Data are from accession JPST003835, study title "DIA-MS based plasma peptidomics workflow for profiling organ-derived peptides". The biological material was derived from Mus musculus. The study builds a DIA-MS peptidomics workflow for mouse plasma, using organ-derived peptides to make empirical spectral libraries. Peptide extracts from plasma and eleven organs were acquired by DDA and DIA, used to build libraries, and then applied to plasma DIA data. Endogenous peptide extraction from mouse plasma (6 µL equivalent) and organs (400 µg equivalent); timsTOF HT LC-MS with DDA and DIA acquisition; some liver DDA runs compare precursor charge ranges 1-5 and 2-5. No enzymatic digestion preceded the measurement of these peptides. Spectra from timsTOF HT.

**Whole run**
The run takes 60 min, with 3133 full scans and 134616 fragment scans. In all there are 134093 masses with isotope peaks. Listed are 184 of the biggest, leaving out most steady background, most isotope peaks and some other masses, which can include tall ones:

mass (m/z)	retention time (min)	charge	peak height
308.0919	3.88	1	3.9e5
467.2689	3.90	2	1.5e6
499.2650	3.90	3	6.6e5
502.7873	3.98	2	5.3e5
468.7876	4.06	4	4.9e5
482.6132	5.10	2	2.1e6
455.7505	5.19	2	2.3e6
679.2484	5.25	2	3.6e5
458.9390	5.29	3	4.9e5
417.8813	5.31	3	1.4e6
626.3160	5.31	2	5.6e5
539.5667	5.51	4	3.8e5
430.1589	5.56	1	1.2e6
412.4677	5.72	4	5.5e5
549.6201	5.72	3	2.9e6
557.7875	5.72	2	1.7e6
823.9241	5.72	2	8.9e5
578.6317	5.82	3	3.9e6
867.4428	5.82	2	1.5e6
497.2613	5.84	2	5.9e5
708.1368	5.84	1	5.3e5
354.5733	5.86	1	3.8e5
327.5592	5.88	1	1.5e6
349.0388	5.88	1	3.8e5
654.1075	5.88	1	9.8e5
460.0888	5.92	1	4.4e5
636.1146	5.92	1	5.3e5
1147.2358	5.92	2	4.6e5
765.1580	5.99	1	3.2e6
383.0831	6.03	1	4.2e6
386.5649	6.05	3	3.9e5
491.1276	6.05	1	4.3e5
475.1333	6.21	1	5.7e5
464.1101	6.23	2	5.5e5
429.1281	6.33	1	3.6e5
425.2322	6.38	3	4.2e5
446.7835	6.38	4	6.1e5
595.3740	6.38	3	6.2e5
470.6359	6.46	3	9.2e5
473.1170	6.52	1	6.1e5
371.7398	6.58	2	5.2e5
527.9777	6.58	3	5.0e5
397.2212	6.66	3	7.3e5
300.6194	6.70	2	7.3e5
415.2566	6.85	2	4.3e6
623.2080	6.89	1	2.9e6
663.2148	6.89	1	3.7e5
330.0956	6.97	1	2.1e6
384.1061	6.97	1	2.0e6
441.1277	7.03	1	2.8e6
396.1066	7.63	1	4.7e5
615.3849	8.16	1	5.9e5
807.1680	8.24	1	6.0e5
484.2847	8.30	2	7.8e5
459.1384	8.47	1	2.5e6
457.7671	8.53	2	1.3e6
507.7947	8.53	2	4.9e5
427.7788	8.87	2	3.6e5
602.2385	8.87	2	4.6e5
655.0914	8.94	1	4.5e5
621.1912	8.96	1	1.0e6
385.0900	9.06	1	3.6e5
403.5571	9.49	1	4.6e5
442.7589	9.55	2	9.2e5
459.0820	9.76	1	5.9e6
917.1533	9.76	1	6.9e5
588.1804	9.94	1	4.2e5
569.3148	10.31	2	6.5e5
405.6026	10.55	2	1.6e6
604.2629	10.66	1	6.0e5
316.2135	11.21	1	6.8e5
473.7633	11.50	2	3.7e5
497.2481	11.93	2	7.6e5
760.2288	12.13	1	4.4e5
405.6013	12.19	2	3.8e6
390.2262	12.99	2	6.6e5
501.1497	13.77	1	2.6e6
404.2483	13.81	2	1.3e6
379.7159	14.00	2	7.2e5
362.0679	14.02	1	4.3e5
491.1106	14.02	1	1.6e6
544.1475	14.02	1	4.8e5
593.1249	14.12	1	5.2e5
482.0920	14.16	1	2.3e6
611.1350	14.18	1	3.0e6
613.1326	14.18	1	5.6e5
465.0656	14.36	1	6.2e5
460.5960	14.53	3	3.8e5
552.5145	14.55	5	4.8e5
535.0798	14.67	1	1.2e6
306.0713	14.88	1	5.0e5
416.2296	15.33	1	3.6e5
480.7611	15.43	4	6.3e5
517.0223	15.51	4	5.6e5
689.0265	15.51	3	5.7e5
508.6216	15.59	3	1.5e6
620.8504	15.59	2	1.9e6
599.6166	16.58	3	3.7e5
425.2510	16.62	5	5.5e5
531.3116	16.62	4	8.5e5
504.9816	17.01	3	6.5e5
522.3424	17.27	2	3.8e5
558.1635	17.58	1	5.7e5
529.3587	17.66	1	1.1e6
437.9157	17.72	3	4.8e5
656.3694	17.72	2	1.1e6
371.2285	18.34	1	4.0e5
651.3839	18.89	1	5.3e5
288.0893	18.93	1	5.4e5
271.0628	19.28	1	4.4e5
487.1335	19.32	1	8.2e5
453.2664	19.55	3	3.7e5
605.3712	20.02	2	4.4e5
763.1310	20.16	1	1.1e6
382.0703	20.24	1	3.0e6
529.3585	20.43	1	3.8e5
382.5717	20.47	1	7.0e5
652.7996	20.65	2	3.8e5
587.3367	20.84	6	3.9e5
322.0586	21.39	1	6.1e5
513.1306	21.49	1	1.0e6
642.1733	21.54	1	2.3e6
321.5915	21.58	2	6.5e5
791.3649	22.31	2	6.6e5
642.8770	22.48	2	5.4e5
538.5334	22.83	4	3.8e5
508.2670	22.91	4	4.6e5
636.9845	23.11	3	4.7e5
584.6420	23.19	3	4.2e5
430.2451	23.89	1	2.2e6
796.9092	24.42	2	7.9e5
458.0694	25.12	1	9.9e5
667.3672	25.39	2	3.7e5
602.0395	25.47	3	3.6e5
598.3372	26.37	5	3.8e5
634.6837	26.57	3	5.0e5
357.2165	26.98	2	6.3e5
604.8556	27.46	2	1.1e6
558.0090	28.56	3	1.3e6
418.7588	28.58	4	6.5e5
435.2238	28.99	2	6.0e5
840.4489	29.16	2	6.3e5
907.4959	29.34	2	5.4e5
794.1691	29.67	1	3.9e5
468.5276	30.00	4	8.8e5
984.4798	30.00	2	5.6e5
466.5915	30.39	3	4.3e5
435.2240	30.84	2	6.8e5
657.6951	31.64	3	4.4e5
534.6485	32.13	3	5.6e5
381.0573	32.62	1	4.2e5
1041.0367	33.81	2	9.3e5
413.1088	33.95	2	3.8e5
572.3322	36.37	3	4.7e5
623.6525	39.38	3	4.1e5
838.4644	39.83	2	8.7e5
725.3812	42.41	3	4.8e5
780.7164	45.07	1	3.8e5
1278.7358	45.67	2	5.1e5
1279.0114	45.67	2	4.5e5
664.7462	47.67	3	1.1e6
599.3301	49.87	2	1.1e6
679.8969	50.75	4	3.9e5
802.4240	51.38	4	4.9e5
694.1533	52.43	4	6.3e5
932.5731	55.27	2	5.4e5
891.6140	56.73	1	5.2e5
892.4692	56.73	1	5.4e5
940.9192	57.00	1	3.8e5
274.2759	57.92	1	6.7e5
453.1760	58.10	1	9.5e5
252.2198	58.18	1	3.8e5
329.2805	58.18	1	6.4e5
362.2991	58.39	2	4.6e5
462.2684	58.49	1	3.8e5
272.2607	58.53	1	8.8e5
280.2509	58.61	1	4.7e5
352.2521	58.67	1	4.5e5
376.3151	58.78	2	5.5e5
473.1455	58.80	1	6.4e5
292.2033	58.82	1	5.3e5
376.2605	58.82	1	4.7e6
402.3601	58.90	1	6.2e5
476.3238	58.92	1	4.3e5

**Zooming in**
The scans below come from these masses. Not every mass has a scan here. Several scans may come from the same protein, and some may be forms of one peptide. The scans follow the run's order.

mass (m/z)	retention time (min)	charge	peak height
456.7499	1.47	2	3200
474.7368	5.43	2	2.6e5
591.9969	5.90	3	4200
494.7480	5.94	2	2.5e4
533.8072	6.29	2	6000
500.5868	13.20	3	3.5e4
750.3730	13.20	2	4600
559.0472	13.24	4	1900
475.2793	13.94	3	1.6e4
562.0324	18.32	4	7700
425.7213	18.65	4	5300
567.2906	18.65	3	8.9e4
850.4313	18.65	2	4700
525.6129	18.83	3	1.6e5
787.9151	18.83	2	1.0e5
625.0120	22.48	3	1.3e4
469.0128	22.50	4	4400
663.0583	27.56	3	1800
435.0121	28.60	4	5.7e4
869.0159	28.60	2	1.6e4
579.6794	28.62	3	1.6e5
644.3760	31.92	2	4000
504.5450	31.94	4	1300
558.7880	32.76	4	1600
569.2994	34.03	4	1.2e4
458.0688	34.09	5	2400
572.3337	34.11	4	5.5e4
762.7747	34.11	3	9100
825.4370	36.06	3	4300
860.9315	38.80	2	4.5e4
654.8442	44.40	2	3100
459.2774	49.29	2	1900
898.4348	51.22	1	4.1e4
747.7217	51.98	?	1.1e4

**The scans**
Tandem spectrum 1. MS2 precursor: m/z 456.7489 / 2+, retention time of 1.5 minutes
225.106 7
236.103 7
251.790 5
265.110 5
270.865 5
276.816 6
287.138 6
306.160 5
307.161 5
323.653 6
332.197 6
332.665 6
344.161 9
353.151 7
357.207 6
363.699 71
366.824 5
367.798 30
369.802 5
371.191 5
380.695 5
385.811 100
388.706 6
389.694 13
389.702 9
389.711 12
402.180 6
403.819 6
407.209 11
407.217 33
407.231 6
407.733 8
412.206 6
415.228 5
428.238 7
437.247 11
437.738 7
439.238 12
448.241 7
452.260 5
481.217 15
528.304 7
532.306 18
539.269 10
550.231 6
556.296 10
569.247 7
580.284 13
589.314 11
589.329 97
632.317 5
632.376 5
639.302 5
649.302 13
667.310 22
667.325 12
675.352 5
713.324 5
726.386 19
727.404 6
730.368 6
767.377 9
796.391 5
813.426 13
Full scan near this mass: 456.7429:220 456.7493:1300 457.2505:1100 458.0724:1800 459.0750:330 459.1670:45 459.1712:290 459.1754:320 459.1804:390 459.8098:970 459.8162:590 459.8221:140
Putative peptide: VSHGSAQVK (very strong)
Protein: Hemoglobin subunit alpha (Hba, P01942) (or a close relative)
Ion assignments: 306.160 -> b3-H2O, 357.207 -> y3-NH3, 363.699 -> y7++, 407.217 -> y8++, 448.241 -> parent-NH3++, 532.306 -> y5, 589.329 -> y6, 649.302 -> b7-H2O, 667.310 -> b7, 726.386 -> y7, 796.391 -> y8-NH3, 813.426 -> y8

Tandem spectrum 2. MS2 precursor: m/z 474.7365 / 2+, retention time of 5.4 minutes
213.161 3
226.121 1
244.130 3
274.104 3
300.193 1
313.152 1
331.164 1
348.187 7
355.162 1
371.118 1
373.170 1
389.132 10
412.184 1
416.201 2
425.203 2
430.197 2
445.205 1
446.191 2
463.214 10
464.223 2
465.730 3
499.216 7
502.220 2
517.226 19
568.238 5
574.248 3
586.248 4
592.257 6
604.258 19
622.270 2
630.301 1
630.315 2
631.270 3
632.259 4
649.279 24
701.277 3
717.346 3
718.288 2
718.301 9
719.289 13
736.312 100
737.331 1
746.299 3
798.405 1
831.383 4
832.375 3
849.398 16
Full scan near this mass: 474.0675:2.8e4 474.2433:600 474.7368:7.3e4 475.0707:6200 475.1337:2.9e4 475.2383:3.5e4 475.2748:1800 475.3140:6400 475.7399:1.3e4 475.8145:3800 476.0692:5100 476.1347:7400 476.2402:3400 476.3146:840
Putative peptide: VLSGEDKSN (very strong)
Protein: Hemoglobin subunit alpha (Hba, P01942) (or a close relative)
Ion assignments: 213.161 -> b2, 244.130 -> internal DK, 274.104 -> internal SGE, 300.193 -> b3, 331.164 -> y3-NH3, 348.187 -> y3, 355.162 -> internal EDK-H2O, 373.170 -> internal EDK, 389.132 -> internal SGED, 416.201 -> y8-H2O++, 425.203 -> y8++, 430.197 -> internal GEDK, 445.205 -> y4-H2O, 446.191 -> y4-NH3, 463.214 -> y4, 465.730 -> parent-H2O++, 574.248 -> y5-H2O, 592.257 -> y5, 631.270 -> y6-H2O, 632.259 -> y6-NH3, 649.279 -> y6, 718.301 -> y7-H2O, 719.289 -> y7-NH3, 736.312 -> y7, 798.405 -> b8-H2O, 831.383 -> y8-H2O, 832.375 -> y8-NH3, 849.398 -> y8

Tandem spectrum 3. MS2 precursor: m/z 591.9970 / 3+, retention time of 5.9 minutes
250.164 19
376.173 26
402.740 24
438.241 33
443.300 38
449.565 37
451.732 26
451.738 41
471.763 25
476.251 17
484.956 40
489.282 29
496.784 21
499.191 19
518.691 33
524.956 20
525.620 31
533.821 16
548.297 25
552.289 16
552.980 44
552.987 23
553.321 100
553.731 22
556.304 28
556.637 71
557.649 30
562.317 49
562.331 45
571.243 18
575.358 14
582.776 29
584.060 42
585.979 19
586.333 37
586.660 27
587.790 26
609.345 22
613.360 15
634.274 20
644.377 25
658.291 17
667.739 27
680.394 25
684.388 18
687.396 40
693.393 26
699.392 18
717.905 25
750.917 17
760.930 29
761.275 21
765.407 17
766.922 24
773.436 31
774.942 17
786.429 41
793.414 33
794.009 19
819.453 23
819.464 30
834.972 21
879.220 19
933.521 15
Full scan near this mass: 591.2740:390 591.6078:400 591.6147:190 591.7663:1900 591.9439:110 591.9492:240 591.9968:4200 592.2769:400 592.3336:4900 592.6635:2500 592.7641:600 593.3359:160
Putative peptide: HGSAQVKGHGKKVADALA (strong)
Protein: Hemoglobin subunit alpha (Hba, P01942) (or a close relative)
Ion assignments: 451.732 -> b9++, 496.784 -> y10-NH3++, 684.388 -> b14-H2O++, 687.396 -> y7, 693.393 -> b14++, 750.917 -> b15++, 765.407 -> b8, 786.429 -> b16++

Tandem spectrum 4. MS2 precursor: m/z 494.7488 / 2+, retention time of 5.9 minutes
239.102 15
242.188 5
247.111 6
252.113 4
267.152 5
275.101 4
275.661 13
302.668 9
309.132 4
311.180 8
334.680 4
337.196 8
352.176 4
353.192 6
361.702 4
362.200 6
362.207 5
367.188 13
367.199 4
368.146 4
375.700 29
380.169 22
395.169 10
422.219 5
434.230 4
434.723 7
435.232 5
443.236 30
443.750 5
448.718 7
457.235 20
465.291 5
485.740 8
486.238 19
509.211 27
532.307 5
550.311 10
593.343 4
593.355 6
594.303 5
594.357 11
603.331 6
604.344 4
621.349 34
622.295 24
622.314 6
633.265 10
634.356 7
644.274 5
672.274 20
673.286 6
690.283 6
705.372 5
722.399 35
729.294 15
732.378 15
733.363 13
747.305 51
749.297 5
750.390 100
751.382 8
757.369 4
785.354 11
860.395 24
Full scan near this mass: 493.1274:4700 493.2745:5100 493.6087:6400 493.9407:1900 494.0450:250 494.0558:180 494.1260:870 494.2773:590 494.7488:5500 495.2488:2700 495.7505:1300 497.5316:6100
Putative peptide: KIGGHGAEYG (very strong)
Protein: Hemoglobin subunit alpha (Hba, P01942) (or a close relative)
Ion assignments: 239.102 -> y2, 242.188 -> b2, 275.661 -> b6++, 302.668 -> b7-NH3++, 309.132 -> internal GGHG, 311.180 -> b7++, 367.188 -> b8-NH3++, 368.146 -> y3, 375.700 -> b8++, 395.169 -> internal HGAE, 448.718 -> b9-NH3++, 457.235 -> b9++, 485.740 -> parent-H2O++, 486.238 -> parent-NH3++, 532.307 -> b6-H2O, 550.311 -> b6, 593.355 -> a7, 603.331 -> b7-H2O, 621.349 -> b7, 633.265 -> y6, 672.274 -> y7-H2O, 690.283 -> y7, 722.399 -> a8, 729.294 -> y8-H2O, 732.378 -> b8-H2O, 733.363 -> b8-NH3, 747.305 -> y8, 750.390 -> b8, 860.395 -> y9

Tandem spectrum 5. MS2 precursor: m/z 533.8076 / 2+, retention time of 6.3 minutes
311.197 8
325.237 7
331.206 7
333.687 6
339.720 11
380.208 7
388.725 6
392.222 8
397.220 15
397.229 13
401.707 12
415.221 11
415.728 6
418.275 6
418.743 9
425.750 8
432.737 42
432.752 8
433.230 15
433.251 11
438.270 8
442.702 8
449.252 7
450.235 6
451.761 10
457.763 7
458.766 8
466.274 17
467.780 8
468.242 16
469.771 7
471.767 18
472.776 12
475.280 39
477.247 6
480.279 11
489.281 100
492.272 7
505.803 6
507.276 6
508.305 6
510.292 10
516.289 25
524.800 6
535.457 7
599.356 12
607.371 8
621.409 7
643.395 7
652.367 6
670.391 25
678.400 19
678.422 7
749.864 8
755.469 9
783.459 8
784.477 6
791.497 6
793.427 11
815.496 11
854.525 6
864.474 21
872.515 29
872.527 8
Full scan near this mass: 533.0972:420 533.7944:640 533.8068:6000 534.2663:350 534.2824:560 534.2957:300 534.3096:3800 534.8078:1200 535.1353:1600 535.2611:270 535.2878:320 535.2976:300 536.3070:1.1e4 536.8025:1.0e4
Putative peptide: GHGKKVADALA (very strong)
Protein: Hemoglobin subunit alpha (Hba, P01942) (or a close relative)
Ion assignments: 380.208 -> b4, 397.220 -> b8++, 432.737 -> b9++, 480.279 -> b10-H2O++, 489.281 -> b10++, 508.305 -> b5, 524.800 -> parent-H2O++, 607.371 -> b6, 678.400 -> b7, 793.427 -> b8, 815.496 -> y8, 854.525 -> y9-H2O, 864.474 -> b9, 872.515 -> y9

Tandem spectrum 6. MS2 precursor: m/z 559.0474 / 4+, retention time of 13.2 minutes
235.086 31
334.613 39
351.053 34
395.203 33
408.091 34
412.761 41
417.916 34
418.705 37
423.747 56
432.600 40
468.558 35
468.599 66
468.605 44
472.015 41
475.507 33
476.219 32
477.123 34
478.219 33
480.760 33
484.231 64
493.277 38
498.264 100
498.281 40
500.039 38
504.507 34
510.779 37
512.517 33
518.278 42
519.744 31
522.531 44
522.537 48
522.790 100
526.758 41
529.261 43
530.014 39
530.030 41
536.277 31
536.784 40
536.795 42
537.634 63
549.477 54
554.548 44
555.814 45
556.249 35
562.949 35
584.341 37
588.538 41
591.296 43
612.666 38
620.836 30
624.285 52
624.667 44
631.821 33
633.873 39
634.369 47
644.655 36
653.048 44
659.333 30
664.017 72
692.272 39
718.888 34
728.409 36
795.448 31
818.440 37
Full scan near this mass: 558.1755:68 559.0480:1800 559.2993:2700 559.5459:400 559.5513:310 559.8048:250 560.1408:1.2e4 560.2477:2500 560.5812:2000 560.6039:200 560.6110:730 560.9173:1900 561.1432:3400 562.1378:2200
Putative peptide: FPHFDVSHGSAQVKGHGKKVA (strong)
Protein: Hemoglobin subunit alpha (Hba, P01942) (or a close relative)
Ion assignments: 412.761 -> y8++, 468.599 -> y14+++, 484.231 -> b8++, 529.261 -> b4, 554.548 -> parent-H2O++++, 556.249 -> b10++, 633.873 -> y13++, 795.448 -> y16++

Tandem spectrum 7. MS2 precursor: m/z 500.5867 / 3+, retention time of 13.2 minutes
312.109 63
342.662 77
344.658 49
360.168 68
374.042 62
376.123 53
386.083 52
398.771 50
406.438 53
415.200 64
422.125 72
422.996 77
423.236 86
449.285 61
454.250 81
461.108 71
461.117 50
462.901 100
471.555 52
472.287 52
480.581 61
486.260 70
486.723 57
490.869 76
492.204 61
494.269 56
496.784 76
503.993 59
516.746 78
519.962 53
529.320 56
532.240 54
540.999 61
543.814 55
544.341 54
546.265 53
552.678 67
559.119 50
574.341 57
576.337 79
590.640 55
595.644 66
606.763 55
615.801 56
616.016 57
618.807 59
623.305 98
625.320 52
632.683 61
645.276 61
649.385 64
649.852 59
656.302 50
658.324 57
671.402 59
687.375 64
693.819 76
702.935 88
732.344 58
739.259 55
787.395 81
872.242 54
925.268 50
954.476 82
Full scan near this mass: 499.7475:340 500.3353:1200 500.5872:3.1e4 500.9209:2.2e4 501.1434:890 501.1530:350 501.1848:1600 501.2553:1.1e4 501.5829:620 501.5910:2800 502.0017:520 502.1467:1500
Putative peptide: LASHHPADFTPAVH (strong)
Protein: Hemoglobin subunit alpha (Hba, P01942) (or a close relative)
Ion assignments: 415.200 -> b8++, 423.236 -> y4, 546.265 -> y10++, 623.305 -> b12++, 625.320 -> b6-H2O, 658.324 -> y12++, 693.819 -> y13++, 954.476 -> y9

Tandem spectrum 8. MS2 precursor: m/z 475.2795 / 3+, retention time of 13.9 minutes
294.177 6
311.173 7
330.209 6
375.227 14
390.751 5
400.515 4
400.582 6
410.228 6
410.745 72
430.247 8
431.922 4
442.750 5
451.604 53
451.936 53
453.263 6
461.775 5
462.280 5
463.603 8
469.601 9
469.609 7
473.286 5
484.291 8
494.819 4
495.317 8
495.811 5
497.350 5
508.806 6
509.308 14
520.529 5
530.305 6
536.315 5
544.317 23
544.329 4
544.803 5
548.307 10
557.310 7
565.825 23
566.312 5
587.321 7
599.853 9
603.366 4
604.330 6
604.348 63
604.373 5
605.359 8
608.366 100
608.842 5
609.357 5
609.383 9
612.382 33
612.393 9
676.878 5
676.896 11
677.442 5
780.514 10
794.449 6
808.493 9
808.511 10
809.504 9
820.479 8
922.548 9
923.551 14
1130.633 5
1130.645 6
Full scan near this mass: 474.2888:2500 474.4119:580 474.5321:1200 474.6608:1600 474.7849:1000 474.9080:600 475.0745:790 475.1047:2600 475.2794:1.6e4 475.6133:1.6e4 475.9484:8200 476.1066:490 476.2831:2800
Putative peptide: AHKLRVDPVNFK (very strong)
Protein: Hemoglobin subunit alpha (Hba, P01942) (or a close relative)
Ion assignments: 311.173 -> internal PVN, 410.745 -> b7++, 469.601 -> parent-NH3+++, 484.291 -> internal LRVD, 508.806 -> b9++, 544.317 -> y9++, 557.310 -> b10-NH3++, 565.825 -> b10++, 587.321 -> y5-NH3, 599.853 -> y10-NH3++, 604.348 -> y5, 608.366 -> y10++, 676.896 -> y11++, 820.479 -> b7, 1130.645 -> b10

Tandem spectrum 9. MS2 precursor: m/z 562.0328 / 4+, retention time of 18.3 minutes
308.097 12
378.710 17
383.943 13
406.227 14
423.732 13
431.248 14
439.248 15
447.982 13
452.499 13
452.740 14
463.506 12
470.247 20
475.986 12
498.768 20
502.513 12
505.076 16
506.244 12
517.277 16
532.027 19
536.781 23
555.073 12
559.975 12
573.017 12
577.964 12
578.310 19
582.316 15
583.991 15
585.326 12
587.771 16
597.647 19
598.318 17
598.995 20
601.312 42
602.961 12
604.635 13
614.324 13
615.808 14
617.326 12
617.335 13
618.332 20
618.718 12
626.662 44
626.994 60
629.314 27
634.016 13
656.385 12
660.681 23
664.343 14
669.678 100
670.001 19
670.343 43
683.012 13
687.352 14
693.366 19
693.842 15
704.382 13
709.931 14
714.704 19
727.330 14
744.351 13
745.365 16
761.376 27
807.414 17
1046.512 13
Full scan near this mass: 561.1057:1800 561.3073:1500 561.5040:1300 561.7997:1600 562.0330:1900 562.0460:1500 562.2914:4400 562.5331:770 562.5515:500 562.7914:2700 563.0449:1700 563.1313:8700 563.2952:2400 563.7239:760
Putative peptide: GEDKSNIKAAWGKIGGHGAEYG (weak)
Protein: Hemoglobin subunit alpha (Hba, P01942) (or a close relative), if the peptide is right
Ion assignments: 498.768 -> b10-H2O++, 626.662 -> b19+++, 626.994 -> b19+++ iso1, 629.314 -> b12++, 669.678 -> b20+++, 693.366 -> b13++, 727.330 -> b7-NH3, 744.351 -> b7

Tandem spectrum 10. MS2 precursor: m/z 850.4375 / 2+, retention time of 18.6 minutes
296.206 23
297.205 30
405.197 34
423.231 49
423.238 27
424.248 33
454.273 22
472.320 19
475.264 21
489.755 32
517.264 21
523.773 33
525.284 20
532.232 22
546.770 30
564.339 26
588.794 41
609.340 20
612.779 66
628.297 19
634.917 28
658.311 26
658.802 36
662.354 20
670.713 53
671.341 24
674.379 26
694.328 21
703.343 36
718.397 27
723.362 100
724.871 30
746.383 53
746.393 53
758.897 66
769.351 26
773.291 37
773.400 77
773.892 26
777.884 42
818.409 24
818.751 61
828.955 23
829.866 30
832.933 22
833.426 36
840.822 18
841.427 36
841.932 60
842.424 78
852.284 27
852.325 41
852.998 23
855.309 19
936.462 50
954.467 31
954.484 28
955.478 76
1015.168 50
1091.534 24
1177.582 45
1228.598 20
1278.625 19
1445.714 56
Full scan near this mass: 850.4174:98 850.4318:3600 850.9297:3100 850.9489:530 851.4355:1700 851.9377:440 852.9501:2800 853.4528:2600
Against scan 7, this peptide measures about 200.12 Da heavier. Recurring here: that scan's y4, y9 and y12++. Moved by the same mass, divided by the ion's charge: that scan's b12++ to 723.362 (b14++ here).
Putative peptide: VTLASHHPADFTPAVH (very strong)
Protein: Hemoglobin subunit alpha (Hba, P01942) (or a close relative)
Ion assignments: 423.238 -> y4, 588.794 -> b11++, 609.340 -> b6, 658.311 -> y12++, 718.397 -> a7, 723.362 -> b14++, 746.393 -> b7, 841.427 -> parent-H2O++, 841.932 -> parent-H2O++ iso1, 936.462 -> y9-H2O, 954.467 -> y9, 1091.534 -> y10, 1228.598 -> y11, 1445.714 -> b14

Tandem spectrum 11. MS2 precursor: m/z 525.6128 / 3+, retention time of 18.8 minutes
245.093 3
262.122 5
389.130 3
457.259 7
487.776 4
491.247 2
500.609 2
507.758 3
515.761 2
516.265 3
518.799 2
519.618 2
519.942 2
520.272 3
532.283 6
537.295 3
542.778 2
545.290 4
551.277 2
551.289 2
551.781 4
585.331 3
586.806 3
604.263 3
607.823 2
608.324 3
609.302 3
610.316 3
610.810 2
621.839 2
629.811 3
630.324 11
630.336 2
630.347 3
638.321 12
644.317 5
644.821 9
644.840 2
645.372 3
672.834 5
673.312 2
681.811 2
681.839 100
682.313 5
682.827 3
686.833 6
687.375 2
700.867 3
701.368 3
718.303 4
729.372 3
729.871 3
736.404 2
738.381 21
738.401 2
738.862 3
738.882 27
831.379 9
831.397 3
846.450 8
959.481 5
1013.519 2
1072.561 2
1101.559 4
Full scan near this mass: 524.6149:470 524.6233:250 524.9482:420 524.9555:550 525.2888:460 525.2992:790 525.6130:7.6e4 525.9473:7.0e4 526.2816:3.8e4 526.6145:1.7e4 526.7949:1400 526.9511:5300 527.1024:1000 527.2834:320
Putative peptide: VLSGEDKSNIKAAWG (very strong)
Protein: Hemoglobin subunit alpha (Hba, P01942) (or a close relative)
Ion assignments: 262.122 -> y2, 389.130 -> internal SGED, 457.259 -> internal KAAW, 487.776 -> y9++, 519.942 -> parent-NH3+++, 520.272 -> parent-NH3+++ iso1, 532.283 -> y5, 545.290 -> y10++, 621.839 -> b12++, 629.811 -> y12-NH3++, 638.321 -> y12++, 645.372 -> y6, 672.834 -> y13-H2O++, 681.839 -> y13++, 729.372 -> b7, 729.871 -> y14-NH3++, 738.381 -> y14++, 738.882 -> y14++ iso1, 846.450 -> y8

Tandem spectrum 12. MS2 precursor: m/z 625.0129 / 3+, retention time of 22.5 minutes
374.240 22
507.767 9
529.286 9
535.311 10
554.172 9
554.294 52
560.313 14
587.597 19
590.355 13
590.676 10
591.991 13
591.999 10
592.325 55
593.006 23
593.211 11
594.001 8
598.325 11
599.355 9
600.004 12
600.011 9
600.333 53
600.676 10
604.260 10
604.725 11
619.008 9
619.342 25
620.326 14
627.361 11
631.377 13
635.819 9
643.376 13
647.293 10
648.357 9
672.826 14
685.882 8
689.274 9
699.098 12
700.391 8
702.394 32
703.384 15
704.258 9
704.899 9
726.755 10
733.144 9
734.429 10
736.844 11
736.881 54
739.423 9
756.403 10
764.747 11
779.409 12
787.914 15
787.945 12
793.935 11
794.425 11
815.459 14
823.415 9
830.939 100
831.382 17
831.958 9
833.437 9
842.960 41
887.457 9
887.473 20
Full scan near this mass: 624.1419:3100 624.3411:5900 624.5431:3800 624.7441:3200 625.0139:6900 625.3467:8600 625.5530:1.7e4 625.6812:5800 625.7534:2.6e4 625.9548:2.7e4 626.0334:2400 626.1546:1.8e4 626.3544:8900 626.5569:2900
Compared with scan 11, this peptide measures about 298.20 Da heavier. Moved by the same mass, divided by the ion's charge: scan 11's y2 to 560.313 (y5 here), y13++ to 830.939 (y16++ here), y14++ to 887.473 (y17++ here).
Putative peptide: VLSGEDKSNIKAAWGKIG (strong)
Protein: Hemoglobin subunit alpha (Hba, P01942) (or a close relative)
Ion assignments: 374.240 -> y4, 554.294 -> y16+++, 560.313 -> y5, 591.991 -> y17+++, 619.008 -> parent-H2O+++, 619.342 -> parent-NH3+++, 648.357 -> b13-H2O++, 685.882 -> y13-NH3++, 702.394 -> y7, 830.939 -> y16++, 842.960 -> b16++, 887.473 -> y17++

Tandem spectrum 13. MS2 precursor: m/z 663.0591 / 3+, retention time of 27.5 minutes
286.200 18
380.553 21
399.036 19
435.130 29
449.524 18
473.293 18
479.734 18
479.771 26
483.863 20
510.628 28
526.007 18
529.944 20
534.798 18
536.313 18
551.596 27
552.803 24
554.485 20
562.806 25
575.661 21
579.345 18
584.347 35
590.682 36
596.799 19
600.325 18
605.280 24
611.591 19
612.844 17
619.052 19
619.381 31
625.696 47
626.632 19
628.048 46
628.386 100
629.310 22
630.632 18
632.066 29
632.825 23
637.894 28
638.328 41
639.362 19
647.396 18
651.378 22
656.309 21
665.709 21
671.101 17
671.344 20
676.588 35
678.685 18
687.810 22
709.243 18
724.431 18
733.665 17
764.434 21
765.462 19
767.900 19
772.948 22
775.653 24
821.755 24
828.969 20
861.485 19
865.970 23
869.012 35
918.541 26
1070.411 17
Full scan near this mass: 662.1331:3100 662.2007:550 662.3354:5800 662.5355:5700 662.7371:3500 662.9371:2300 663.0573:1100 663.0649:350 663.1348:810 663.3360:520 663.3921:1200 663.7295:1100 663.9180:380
Putative peptide: LHAHKLRVDPVNFKLLS (weak)
Protein: Hemoglobin subunit alpha (Hba, P01942) (or a close relative), if the peptide is right
Ion assignments: 584.347 -> b10++, 764.434 -> b13++, 869.012 -> y15++

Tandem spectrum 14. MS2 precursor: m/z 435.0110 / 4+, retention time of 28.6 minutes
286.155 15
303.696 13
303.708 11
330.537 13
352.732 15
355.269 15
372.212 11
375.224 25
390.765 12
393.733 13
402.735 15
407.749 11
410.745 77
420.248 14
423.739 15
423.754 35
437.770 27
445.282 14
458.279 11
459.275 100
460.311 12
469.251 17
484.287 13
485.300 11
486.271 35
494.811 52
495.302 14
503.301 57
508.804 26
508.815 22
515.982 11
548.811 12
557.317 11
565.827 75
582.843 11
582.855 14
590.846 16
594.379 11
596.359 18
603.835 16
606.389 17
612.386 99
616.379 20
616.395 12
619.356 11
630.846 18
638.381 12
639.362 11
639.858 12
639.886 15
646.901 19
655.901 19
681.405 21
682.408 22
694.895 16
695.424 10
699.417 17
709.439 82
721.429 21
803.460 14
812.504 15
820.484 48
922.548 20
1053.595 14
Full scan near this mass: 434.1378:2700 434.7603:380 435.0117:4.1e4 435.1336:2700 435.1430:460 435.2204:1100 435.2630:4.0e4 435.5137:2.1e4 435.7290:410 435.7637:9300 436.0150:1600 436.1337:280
Against scan 8, this peptide measures about 313.20 Da heavier. The peaks in common include scan 8's b7, b7++, b9++ and b10++.
Putative peptide: AHKLRVDPVNFKLLS (strong)
Protein: Hemoglobin subunit alpha (Hba, P01942) (or a close relative)
Ion assignments: 303.696 -> b5++, 410.745 -> b7++, 459.275 -> b8++, 460.311 -> y4, 484.287 -> internal LRVD, 503.301 -> internal NFKL, 508.804 -> b9++, 557.317 -> b10-NH3++, 565.827 -> b10++, 606.389 -> b5, 630.846 -> b11-NH3++, 639.362 -> b11++, 639.858 -> b11++ iso1, 694.895 -> b12-NH3++, 699.417 -> internal PVNFKL, 721.429 -> y6, 803.460 -> b7-NH3, 820.484 -> b7

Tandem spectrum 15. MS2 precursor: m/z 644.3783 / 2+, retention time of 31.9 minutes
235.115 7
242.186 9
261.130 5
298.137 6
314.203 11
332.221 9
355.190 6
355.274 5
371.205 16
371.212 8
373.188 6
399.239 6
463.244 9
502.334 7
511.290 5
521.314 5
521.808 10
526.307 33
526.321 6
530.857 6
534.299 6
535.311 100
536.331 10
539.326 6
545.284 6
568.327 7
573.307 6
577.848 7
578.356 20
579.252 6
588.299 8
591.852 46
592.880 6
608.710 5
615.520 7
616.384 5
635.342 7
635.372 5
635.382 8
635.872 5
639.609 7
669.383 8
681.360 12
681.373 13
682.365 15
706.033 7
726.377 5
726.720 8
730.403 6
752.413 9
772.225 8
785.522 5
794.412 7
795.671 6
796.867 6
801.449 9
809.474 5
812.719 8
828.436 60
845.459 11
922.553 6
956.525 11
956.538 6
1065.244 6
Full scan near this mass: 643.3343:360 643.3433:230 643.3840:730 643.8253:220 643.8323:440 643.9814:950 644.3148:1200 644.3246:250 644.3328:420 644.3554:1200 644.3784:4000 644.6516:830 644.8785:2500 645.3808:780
Putative peptide: RVDPVNFKLLS (very strong)
Protein: Hemoglobin subunit alpha (Hba, P01942) (or a close relative)
Ion assignments: 242.186 -> internal KL, 314.203 -> y3-H2O, 332.221 -> y3, 371.205 -> b3, 526.307 -> b9-H2O++, 535.311 -> b9++, 591.852 -> b10++, 635.372 -> parent-H2O++, 635.872 -> parent-NH3++, 681.373 -> b6, 828.436 -> b7, 956.525 -> b8

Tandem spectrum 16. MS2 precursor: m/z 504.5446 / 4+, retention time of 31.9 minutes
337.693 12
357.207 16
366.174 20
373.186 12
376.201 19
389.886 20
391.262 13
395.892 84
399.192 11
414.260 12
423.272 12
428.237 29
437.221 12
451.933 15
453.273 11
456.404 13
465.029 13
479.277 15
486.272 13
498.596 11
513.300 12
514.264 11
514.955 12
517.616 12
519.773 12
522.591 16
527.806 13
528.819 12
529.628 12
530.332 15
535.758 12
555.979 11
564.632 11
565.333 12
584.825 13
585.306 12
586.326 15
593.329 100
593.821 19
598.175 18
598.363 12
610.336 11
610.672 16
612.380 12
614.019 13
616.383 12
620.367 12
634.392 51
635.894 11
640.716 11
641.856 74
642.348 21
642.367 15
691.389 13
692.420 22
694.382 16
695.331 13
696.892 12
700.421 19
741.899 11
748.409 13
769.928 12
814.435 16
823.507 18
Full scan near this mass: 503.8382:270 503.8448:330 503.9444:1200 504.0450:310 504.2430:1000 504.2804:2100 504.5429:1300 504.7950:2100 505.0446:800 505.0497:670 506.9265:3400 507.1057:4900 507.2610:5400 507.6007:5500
Putative peptide: DLHAHKLRVDPVNFKLL (strong)
Protein: Hemoglobin subunit alpha (Hba, P01942) (or a close relative)
Ion assignments: 366.174 -> b3, 395.892 -> b10+++, 428.237 -> b11+++, 437.221 -> b4, 486.272 -> b8++, 584.825 -> b10-NH3++, 593.329 -> b10++, 634.392 -> y5, 641.856 -> b11++, 691.389 -> b12++, 748.409 -> b13++

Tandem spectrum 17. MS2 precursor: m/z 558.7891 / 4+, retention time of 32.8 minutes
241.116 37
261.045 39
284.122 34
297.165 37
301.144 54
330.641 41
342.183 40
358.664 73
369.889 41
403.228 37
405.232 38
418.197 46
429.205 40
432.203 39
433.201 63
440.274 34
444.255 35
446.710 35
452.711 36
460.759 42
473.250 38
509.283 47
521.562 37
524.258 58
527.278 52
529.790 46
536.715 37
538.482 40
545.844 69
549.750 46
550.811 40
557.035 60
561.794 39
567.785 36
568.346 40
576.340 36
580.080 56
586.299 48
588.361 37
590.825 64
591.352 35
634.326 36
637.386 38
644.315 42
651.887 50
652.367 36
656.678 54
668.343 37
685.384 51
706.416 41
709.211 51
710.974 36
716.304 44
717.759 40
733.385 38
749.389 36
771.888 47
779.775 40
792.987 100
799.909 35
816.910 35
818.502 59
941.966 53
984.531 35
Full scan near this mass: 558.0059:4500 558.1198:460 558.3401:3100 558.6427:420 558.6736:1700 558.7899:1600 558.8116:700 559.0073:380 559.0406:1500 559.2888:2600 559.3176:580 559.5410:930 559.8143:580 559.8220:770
Putative peptide: ASHHPADFTPAVHASLDKFLA (weak); or ASHHPADFTPAVHASLDKFIA (weak)
Protein: Hemoglobin subunit alpha (Hba, P01942) (or a close relative)
Ion assignments for the leading candidate: 297.165 -> y5++, 301.144 -> b6++, 358.664 -> b7++, 433.201 -> b4, 550.811 -> y10++, 685.384 -> y13++, 706.416 -> y6, 716.304 -> b7, 941.966 -> b18++, 984.531 -> y9-NH3

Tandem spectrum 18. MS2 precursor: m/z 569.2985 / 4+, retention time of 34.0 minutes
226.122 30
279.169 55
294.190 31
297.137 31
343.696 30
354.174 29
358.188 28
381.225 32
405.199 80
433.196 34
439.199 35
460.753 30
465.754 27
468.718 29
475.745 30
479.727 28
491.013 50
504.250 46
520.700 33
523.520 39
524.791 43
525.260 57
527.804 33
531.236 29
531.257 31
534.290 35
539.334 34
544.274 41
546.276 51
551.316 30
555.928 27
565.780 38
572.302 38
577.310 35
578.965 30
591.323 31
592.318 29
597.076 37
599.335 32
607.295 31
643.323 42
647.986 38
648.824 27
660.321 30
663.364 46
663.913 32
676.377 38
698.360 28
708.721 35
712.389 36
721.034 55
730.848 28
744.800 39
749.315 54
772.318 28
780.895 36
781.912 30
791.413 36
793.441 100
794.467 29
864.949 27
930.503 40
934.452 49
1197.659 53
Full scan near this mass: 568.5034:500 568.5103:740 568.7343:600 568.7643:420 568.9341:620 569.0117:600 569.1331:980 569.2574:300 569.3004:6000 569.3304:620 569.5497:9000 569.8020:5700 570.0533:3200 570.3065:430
Putative peptide: LASHHPADFTPAVHASLDKFL (weak); or LASHHPADFTPAVHASLDKFI (weak)
Protein: Hemoglobin subunit alpha (Hba, P01942) (or a close relative)
Ion assignments for the leading candidate: 279.169 -> y2, 465.754 -> y8++, 479.727 -> b9-H2O++, 546.276 -> b5, 599.335 -> y11++, 643.323 -> b6, 721.034 -> y20+++, 780.895 -> y14++, 793.441 -> y7, 864.949 -> y16++, 930.503 -> y8, 934.452 -> b18++, 1197.659 -> y11

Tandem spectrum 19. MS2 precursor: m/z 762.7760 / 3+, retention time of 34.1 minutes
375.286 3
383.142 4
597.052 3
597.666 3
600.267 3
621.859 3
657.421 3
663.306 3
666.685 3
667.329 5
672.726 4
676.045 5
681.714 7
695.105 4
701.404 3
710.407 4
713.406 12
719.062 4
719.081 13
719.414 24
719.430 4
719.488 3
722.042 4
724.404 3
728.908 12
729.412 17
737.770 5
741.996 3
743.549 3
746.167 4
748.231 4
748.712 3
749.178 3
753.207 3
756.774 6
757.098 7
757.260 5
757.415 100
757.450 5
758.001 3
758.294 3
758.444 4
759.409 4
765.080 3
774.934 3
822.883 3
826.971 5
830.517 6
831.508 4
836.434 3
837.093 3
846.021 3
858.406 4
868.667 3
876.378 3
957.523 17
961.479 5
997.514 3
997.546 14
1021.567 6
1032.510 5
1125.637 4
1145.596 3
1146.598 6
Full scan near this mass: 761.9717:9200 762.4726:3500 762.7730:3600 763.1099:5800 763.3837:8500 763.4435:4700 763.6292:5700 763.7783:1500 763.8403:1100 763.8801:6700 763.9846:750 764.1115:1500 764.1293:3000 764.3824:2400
Relative to scan 16, this peptide measures about 271.16 Da heavier. Shifted by that mass, divided by the ion's charge: scan 16's b8++ to 621.859 (b11++ here), b10++ to 728.908 (b13++ here), b12++ to 826.971 (b15++ here).
Putative peptide: ALSDLHAHKLRVDPVNFKLL (strong)
Protein: Hemoglobin subunit alpha (Hba, P01942) (or a close relative)
Ion assignments: 621.859 -> b11++, 701.404 -> y18+++, 728.908 -> b13++, 729.412 -> b13++ iso1, 756.774 -> parent-H2O+++, 757.098 -> parent-NH3+++, 826.971 -> b15++, 830.517 -> y7, 957.523 -> b17++, 1021.567 -> b18++

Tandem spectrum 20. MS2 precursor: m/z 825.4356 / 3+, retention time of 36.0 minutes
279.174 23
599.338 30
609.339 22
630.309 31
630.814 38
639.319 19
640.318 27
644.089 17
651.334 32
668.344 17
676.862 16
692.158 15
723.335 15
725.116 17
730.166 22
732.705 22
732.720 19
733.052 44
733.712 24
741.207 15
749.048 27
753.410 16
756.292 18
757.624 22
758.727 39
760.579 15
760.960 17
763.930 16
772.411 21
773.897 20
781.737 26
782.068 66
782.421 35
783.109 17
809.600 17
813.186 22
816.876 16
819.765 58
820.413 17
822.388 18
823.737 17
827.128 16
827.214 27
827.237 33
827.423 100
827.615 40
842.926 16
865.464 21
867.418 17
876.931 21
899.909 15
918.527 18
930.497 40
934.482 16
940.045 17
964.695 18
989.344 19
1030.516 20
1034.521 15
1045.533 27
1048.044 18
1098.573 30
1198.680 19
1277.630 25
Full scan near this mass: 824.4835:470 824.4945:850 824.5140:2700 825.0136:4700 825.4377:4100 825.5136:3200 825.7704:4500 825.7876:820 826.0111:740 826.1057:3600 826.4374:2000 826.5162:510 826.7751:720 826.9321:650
Putative peptide: VTLASHHPADFTPAVHASLDKFL (weak); or VTLASHHPADFTPAVHASLDKFI (weak)
Protein: Hemoglobin subunit alpha (Hba, P01942) (or a close relative)
Ion assignments for the leading candidate: 279.174 -> y2, 599.338 -> y11++, 609.339 -> b6, 630.309 -> b12-H2O++, 630.814 -> b12-H2O++ iso1, 639.319 -> b12++, 758.727 -> y21+++, 819.765 -> parent-NH3+++, 930.497 -> y8, 1034.521 -> b20++, 1045.533 -> y19++, 1098.573 -> b21++, 1277.630 -> b12

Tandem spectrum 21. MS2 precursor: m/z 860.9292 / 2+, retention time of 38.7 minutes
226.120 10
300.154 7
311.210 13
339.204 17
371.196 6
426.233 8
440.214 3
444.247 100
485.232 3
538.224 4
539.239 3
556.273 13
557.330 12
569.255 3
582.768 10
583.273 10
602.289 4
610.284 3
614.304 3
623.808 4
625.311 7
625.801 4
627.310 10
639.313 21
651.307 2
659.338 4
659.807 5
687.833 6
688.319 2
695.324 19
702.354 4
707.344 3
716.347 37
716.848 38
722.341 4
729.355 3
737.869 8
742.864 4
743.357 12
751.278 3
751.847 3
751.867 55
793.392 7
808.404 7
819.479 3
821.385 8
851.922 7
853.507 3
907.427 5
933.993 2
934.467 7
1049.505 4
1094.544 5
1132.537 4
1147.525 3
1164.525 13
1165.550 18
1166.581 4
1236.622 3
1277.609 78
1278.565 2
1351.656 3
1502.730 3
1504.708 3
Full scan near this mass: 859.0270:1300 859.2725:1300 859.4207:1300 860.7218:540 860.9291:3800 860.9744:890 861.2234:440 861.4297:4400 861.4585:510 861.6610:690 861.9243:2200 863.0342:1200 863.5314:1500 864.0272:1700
Putative peptide: DALANAAGHLDDLPGALS (very strong)
Protein: a variant or close relative of Hemoglobin subunit alpha (Hba, P01942)
Ion assignments: 226.120 -> internal PGA, 300.154 -> b3, 339.204 -> internal LPGA, 371.196 -> b4, 426.233 -> y5-H2O, 444.247 -> y5, 485.232 -> b5, 539.239 -> b6-NH3, 556.273 -> b6, 557.330 -> y6, 582.768 -> b12++, 583.273 -> b12++ iso1, 610.284 -> b7-NH3, 627.310 -> b7, 639.313 -> b13++, 687.833 -> b14++, 702.354 -> y15-H2O++, 707.344 -> b15-H2O++, 716.347 -> b15++, 716.848 -> b15++ iso1, 742.864 -> b16-H2O++, 743.357 -> b16-NH3++, 751.867 -> b16++, 793.392 -> a9, 808.404 -> b17++, 821.385 -> b9, 851.922 -> parent-H2O++, 934.467 -> b10, 1049.505 -> b11, 1094.544 -> y11, 1164.525 -> b12, 1236.622 -> y13, 1277.609 -> b13, 1502.730 -> b16

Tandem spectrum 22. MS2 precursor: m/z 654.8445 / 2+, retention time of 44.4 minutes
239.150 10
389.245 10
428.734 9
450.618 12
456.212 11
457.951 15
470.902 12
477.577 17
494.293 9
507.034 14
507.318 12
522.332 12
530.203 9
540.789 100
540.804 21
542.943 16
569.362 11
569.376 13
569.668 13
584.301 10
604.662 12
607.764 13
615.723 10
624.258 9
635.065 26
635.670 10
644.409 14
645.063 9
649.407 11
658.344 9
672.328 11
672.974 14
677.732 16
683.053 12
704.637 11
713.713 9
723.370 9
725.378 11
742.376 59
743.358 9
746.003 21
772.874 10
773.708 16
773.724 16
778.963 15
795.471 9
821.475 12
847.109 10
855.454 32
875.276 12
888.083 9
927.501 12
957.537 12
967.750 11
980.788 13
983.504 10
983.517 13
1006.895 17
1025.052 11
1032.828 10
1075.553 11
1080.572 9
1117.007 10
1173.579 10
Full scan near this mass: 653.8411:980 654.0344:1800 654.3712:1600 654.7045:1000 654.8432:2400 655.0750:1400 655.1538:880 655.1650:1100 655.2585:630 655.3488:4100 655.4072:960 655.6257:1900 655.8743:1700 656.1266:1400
Putative peptide: DLPGALSALSDLH (strong)
Protein: Hemoglobin subunit alpha (Hba, P01942) (or a close relative)
Ion assignments: 540.789 -> y11++, 584.301 -> y5, 725.378 -> b8, 742.376 -> y7, 855.454 -> y8, 983.517 -> y10, 1080.572 -> y11

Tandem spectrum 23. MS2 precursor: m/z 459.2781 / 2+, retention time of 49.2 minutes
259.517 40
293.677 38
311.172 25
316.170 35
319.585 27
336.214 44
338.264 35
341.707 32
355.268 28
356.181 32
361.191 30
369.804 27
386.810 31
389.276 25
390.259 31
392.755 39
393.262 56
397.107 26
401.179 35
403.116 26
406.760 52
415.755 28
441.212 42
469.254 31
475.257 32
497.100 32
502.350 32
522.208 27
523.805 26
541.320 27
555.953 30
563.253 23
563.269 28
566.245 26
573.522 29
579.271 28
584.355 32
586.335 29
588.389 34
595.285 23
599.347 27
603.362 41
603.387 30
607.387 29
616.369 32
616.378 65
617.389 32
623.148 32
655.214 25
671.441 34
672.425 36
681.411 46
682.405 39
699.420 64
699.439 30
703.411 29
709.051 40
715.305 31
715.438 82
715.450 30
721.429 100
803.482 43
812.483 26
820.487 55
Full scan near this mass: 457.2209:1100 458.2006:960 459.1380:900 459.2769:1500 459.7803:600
Against scan 15, this peptide measures about 370.20 Da lighter. Moved by the same mass, divided by the ion's charge: scan 15's b6 to 311.172 (b3 here), b8 to 586.335 (b5 here), b10++ to 406.760 (b7++ here).
Putative peptide: PVNFKLLS (very strong)
Protein: Hemoglobin subunit alpha (Hba, P01942) (or a close relative)
Ion assignments: 293.677 -> b5++, 311.172 -> b3, 361.191 -> internal VNF, 406.760 -> b7++, 441.212 -> b4-NH3, 586.335 -> b5, 607.387 -> y5, 681.411 -> b6-H2O, 682.405 -> b6-NH3, 699.420 -> b6, 703.411 -> y6-H2O, 721.429 -> y6, 820.487 -> y7

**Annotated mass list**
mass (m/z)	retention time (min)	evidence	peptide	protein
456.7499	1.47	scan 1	VSHGSAQVK	Hba (or a close relative)
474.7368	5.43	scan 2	VLSGEDKSN	Hba (or a close relative)
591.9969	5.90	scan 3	HGSAQVKGHGKKVADALA	Hba (or a close relative)
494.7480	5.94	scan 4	KIGGHGAEYG	Hba (or a close relative)
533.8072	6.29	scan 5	GHGKKVADALA	Hba (or a close relative)
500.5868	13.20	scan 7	LASHHPADFTPAVH	Hba (or a close relative)
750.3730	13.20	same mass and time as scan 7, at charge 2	LASHHPADFTPAVH	Hba (or a close relative)
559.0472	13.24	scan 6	FPHFDVSHGSAQVKGHGKKVA	Hba (or a close relative)
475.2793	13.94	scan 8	AHKLRVDPVNFK	Hba (or a close relative)
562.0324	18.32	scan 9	GEDKSNIKAAWGKIGGHGAEYG (uncertain)	Hba (or a close relative), if the peptide is right
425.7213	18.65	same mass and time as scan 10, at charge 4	VTLASHHPADFTPAVH	Hba (or a close relative)
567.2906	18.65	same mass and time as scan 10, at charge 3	VTLASHHPADFTPAVH	Hba (or a close relative)
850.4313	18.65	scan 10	VTLASHHPADFTPAVH	Hba (or a close relative)
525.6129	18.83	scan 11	VLSGEDKSNIKAAWG	Hba (or a close relative)
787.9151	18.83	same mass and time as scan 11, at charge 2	VLSGEDKSNIKAAWG	Hba (or a close relative)
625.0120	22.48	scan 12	VLSGEDKSNIKAAWGKIG	Hba (or a close relative)
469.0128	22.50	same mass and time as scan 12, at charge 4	VLSGEDKSNIKAAWGKIG	Hba (or a close relative)
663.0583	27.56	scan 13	LHAHKLRVDPVNFKLLS (uncertain)	Hba (or a close relative), if the peptide is right
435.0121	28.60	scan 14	AHKLRVDPVNFKLLS	Hba (or a close relative)
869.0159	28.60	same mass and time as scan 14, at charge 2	AHKLRVDPVNFKLLS	Hba (or a close relative)
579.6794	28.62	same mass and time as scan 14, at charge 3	AHKLRVDPVNFKLLS	Hba (or a close relative)
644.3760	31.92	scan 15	RVDPVNFKLLS	Hba (or a close relative)
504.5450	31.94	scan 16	DLHAHKLRVDPVNFKLL	Hba (or a close relative)
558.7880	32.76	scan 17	ASHHPADFTPAVHASLDKFLA (I or L uncertain)	Hba (or a close relative)
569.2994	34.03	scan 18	LASHHPADFTPAVHASLDKFL (I or L uncertain)	Hba (or a close relative)
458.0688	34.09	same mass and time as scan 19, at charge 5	ALSDLHAHKLRVDPVNFKLL	Hba (or a close relative)
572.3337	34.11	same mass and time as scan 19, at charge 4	ALSDLHAHKLRVDPVNFKLL	Hba (or a close relative)
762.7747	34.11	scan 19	ALSDLHAHKLRVDPVNFKLL	Hba (or a close relative)
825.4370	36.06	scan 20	VTLASHHPADFTPAVHASLDKFL (I or L uncertain)	Hba (or a close relative)
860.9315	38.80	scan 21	DALANAAGHLDDLPGALS	a variant or close relative of Hba
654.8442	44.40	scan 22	DLPGALSALSDLH	Hba (or a close relative)
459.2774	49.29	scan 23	PVNFKLLS	Hba (or a close relative)
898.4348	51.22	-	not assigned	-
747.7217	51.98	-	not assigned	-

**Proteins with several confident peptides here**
- Scans 1, 2, 3, 4, 5, 6, 7, 8, 10, 11, 12, 14, 15, 16, 17, 18, 19, 20, 21, 22 and 23: 21 peptides of Hemoglobin subunit alpha (Hba, P01942) or of its close relatives. Scans 9 and 13 may belong here too.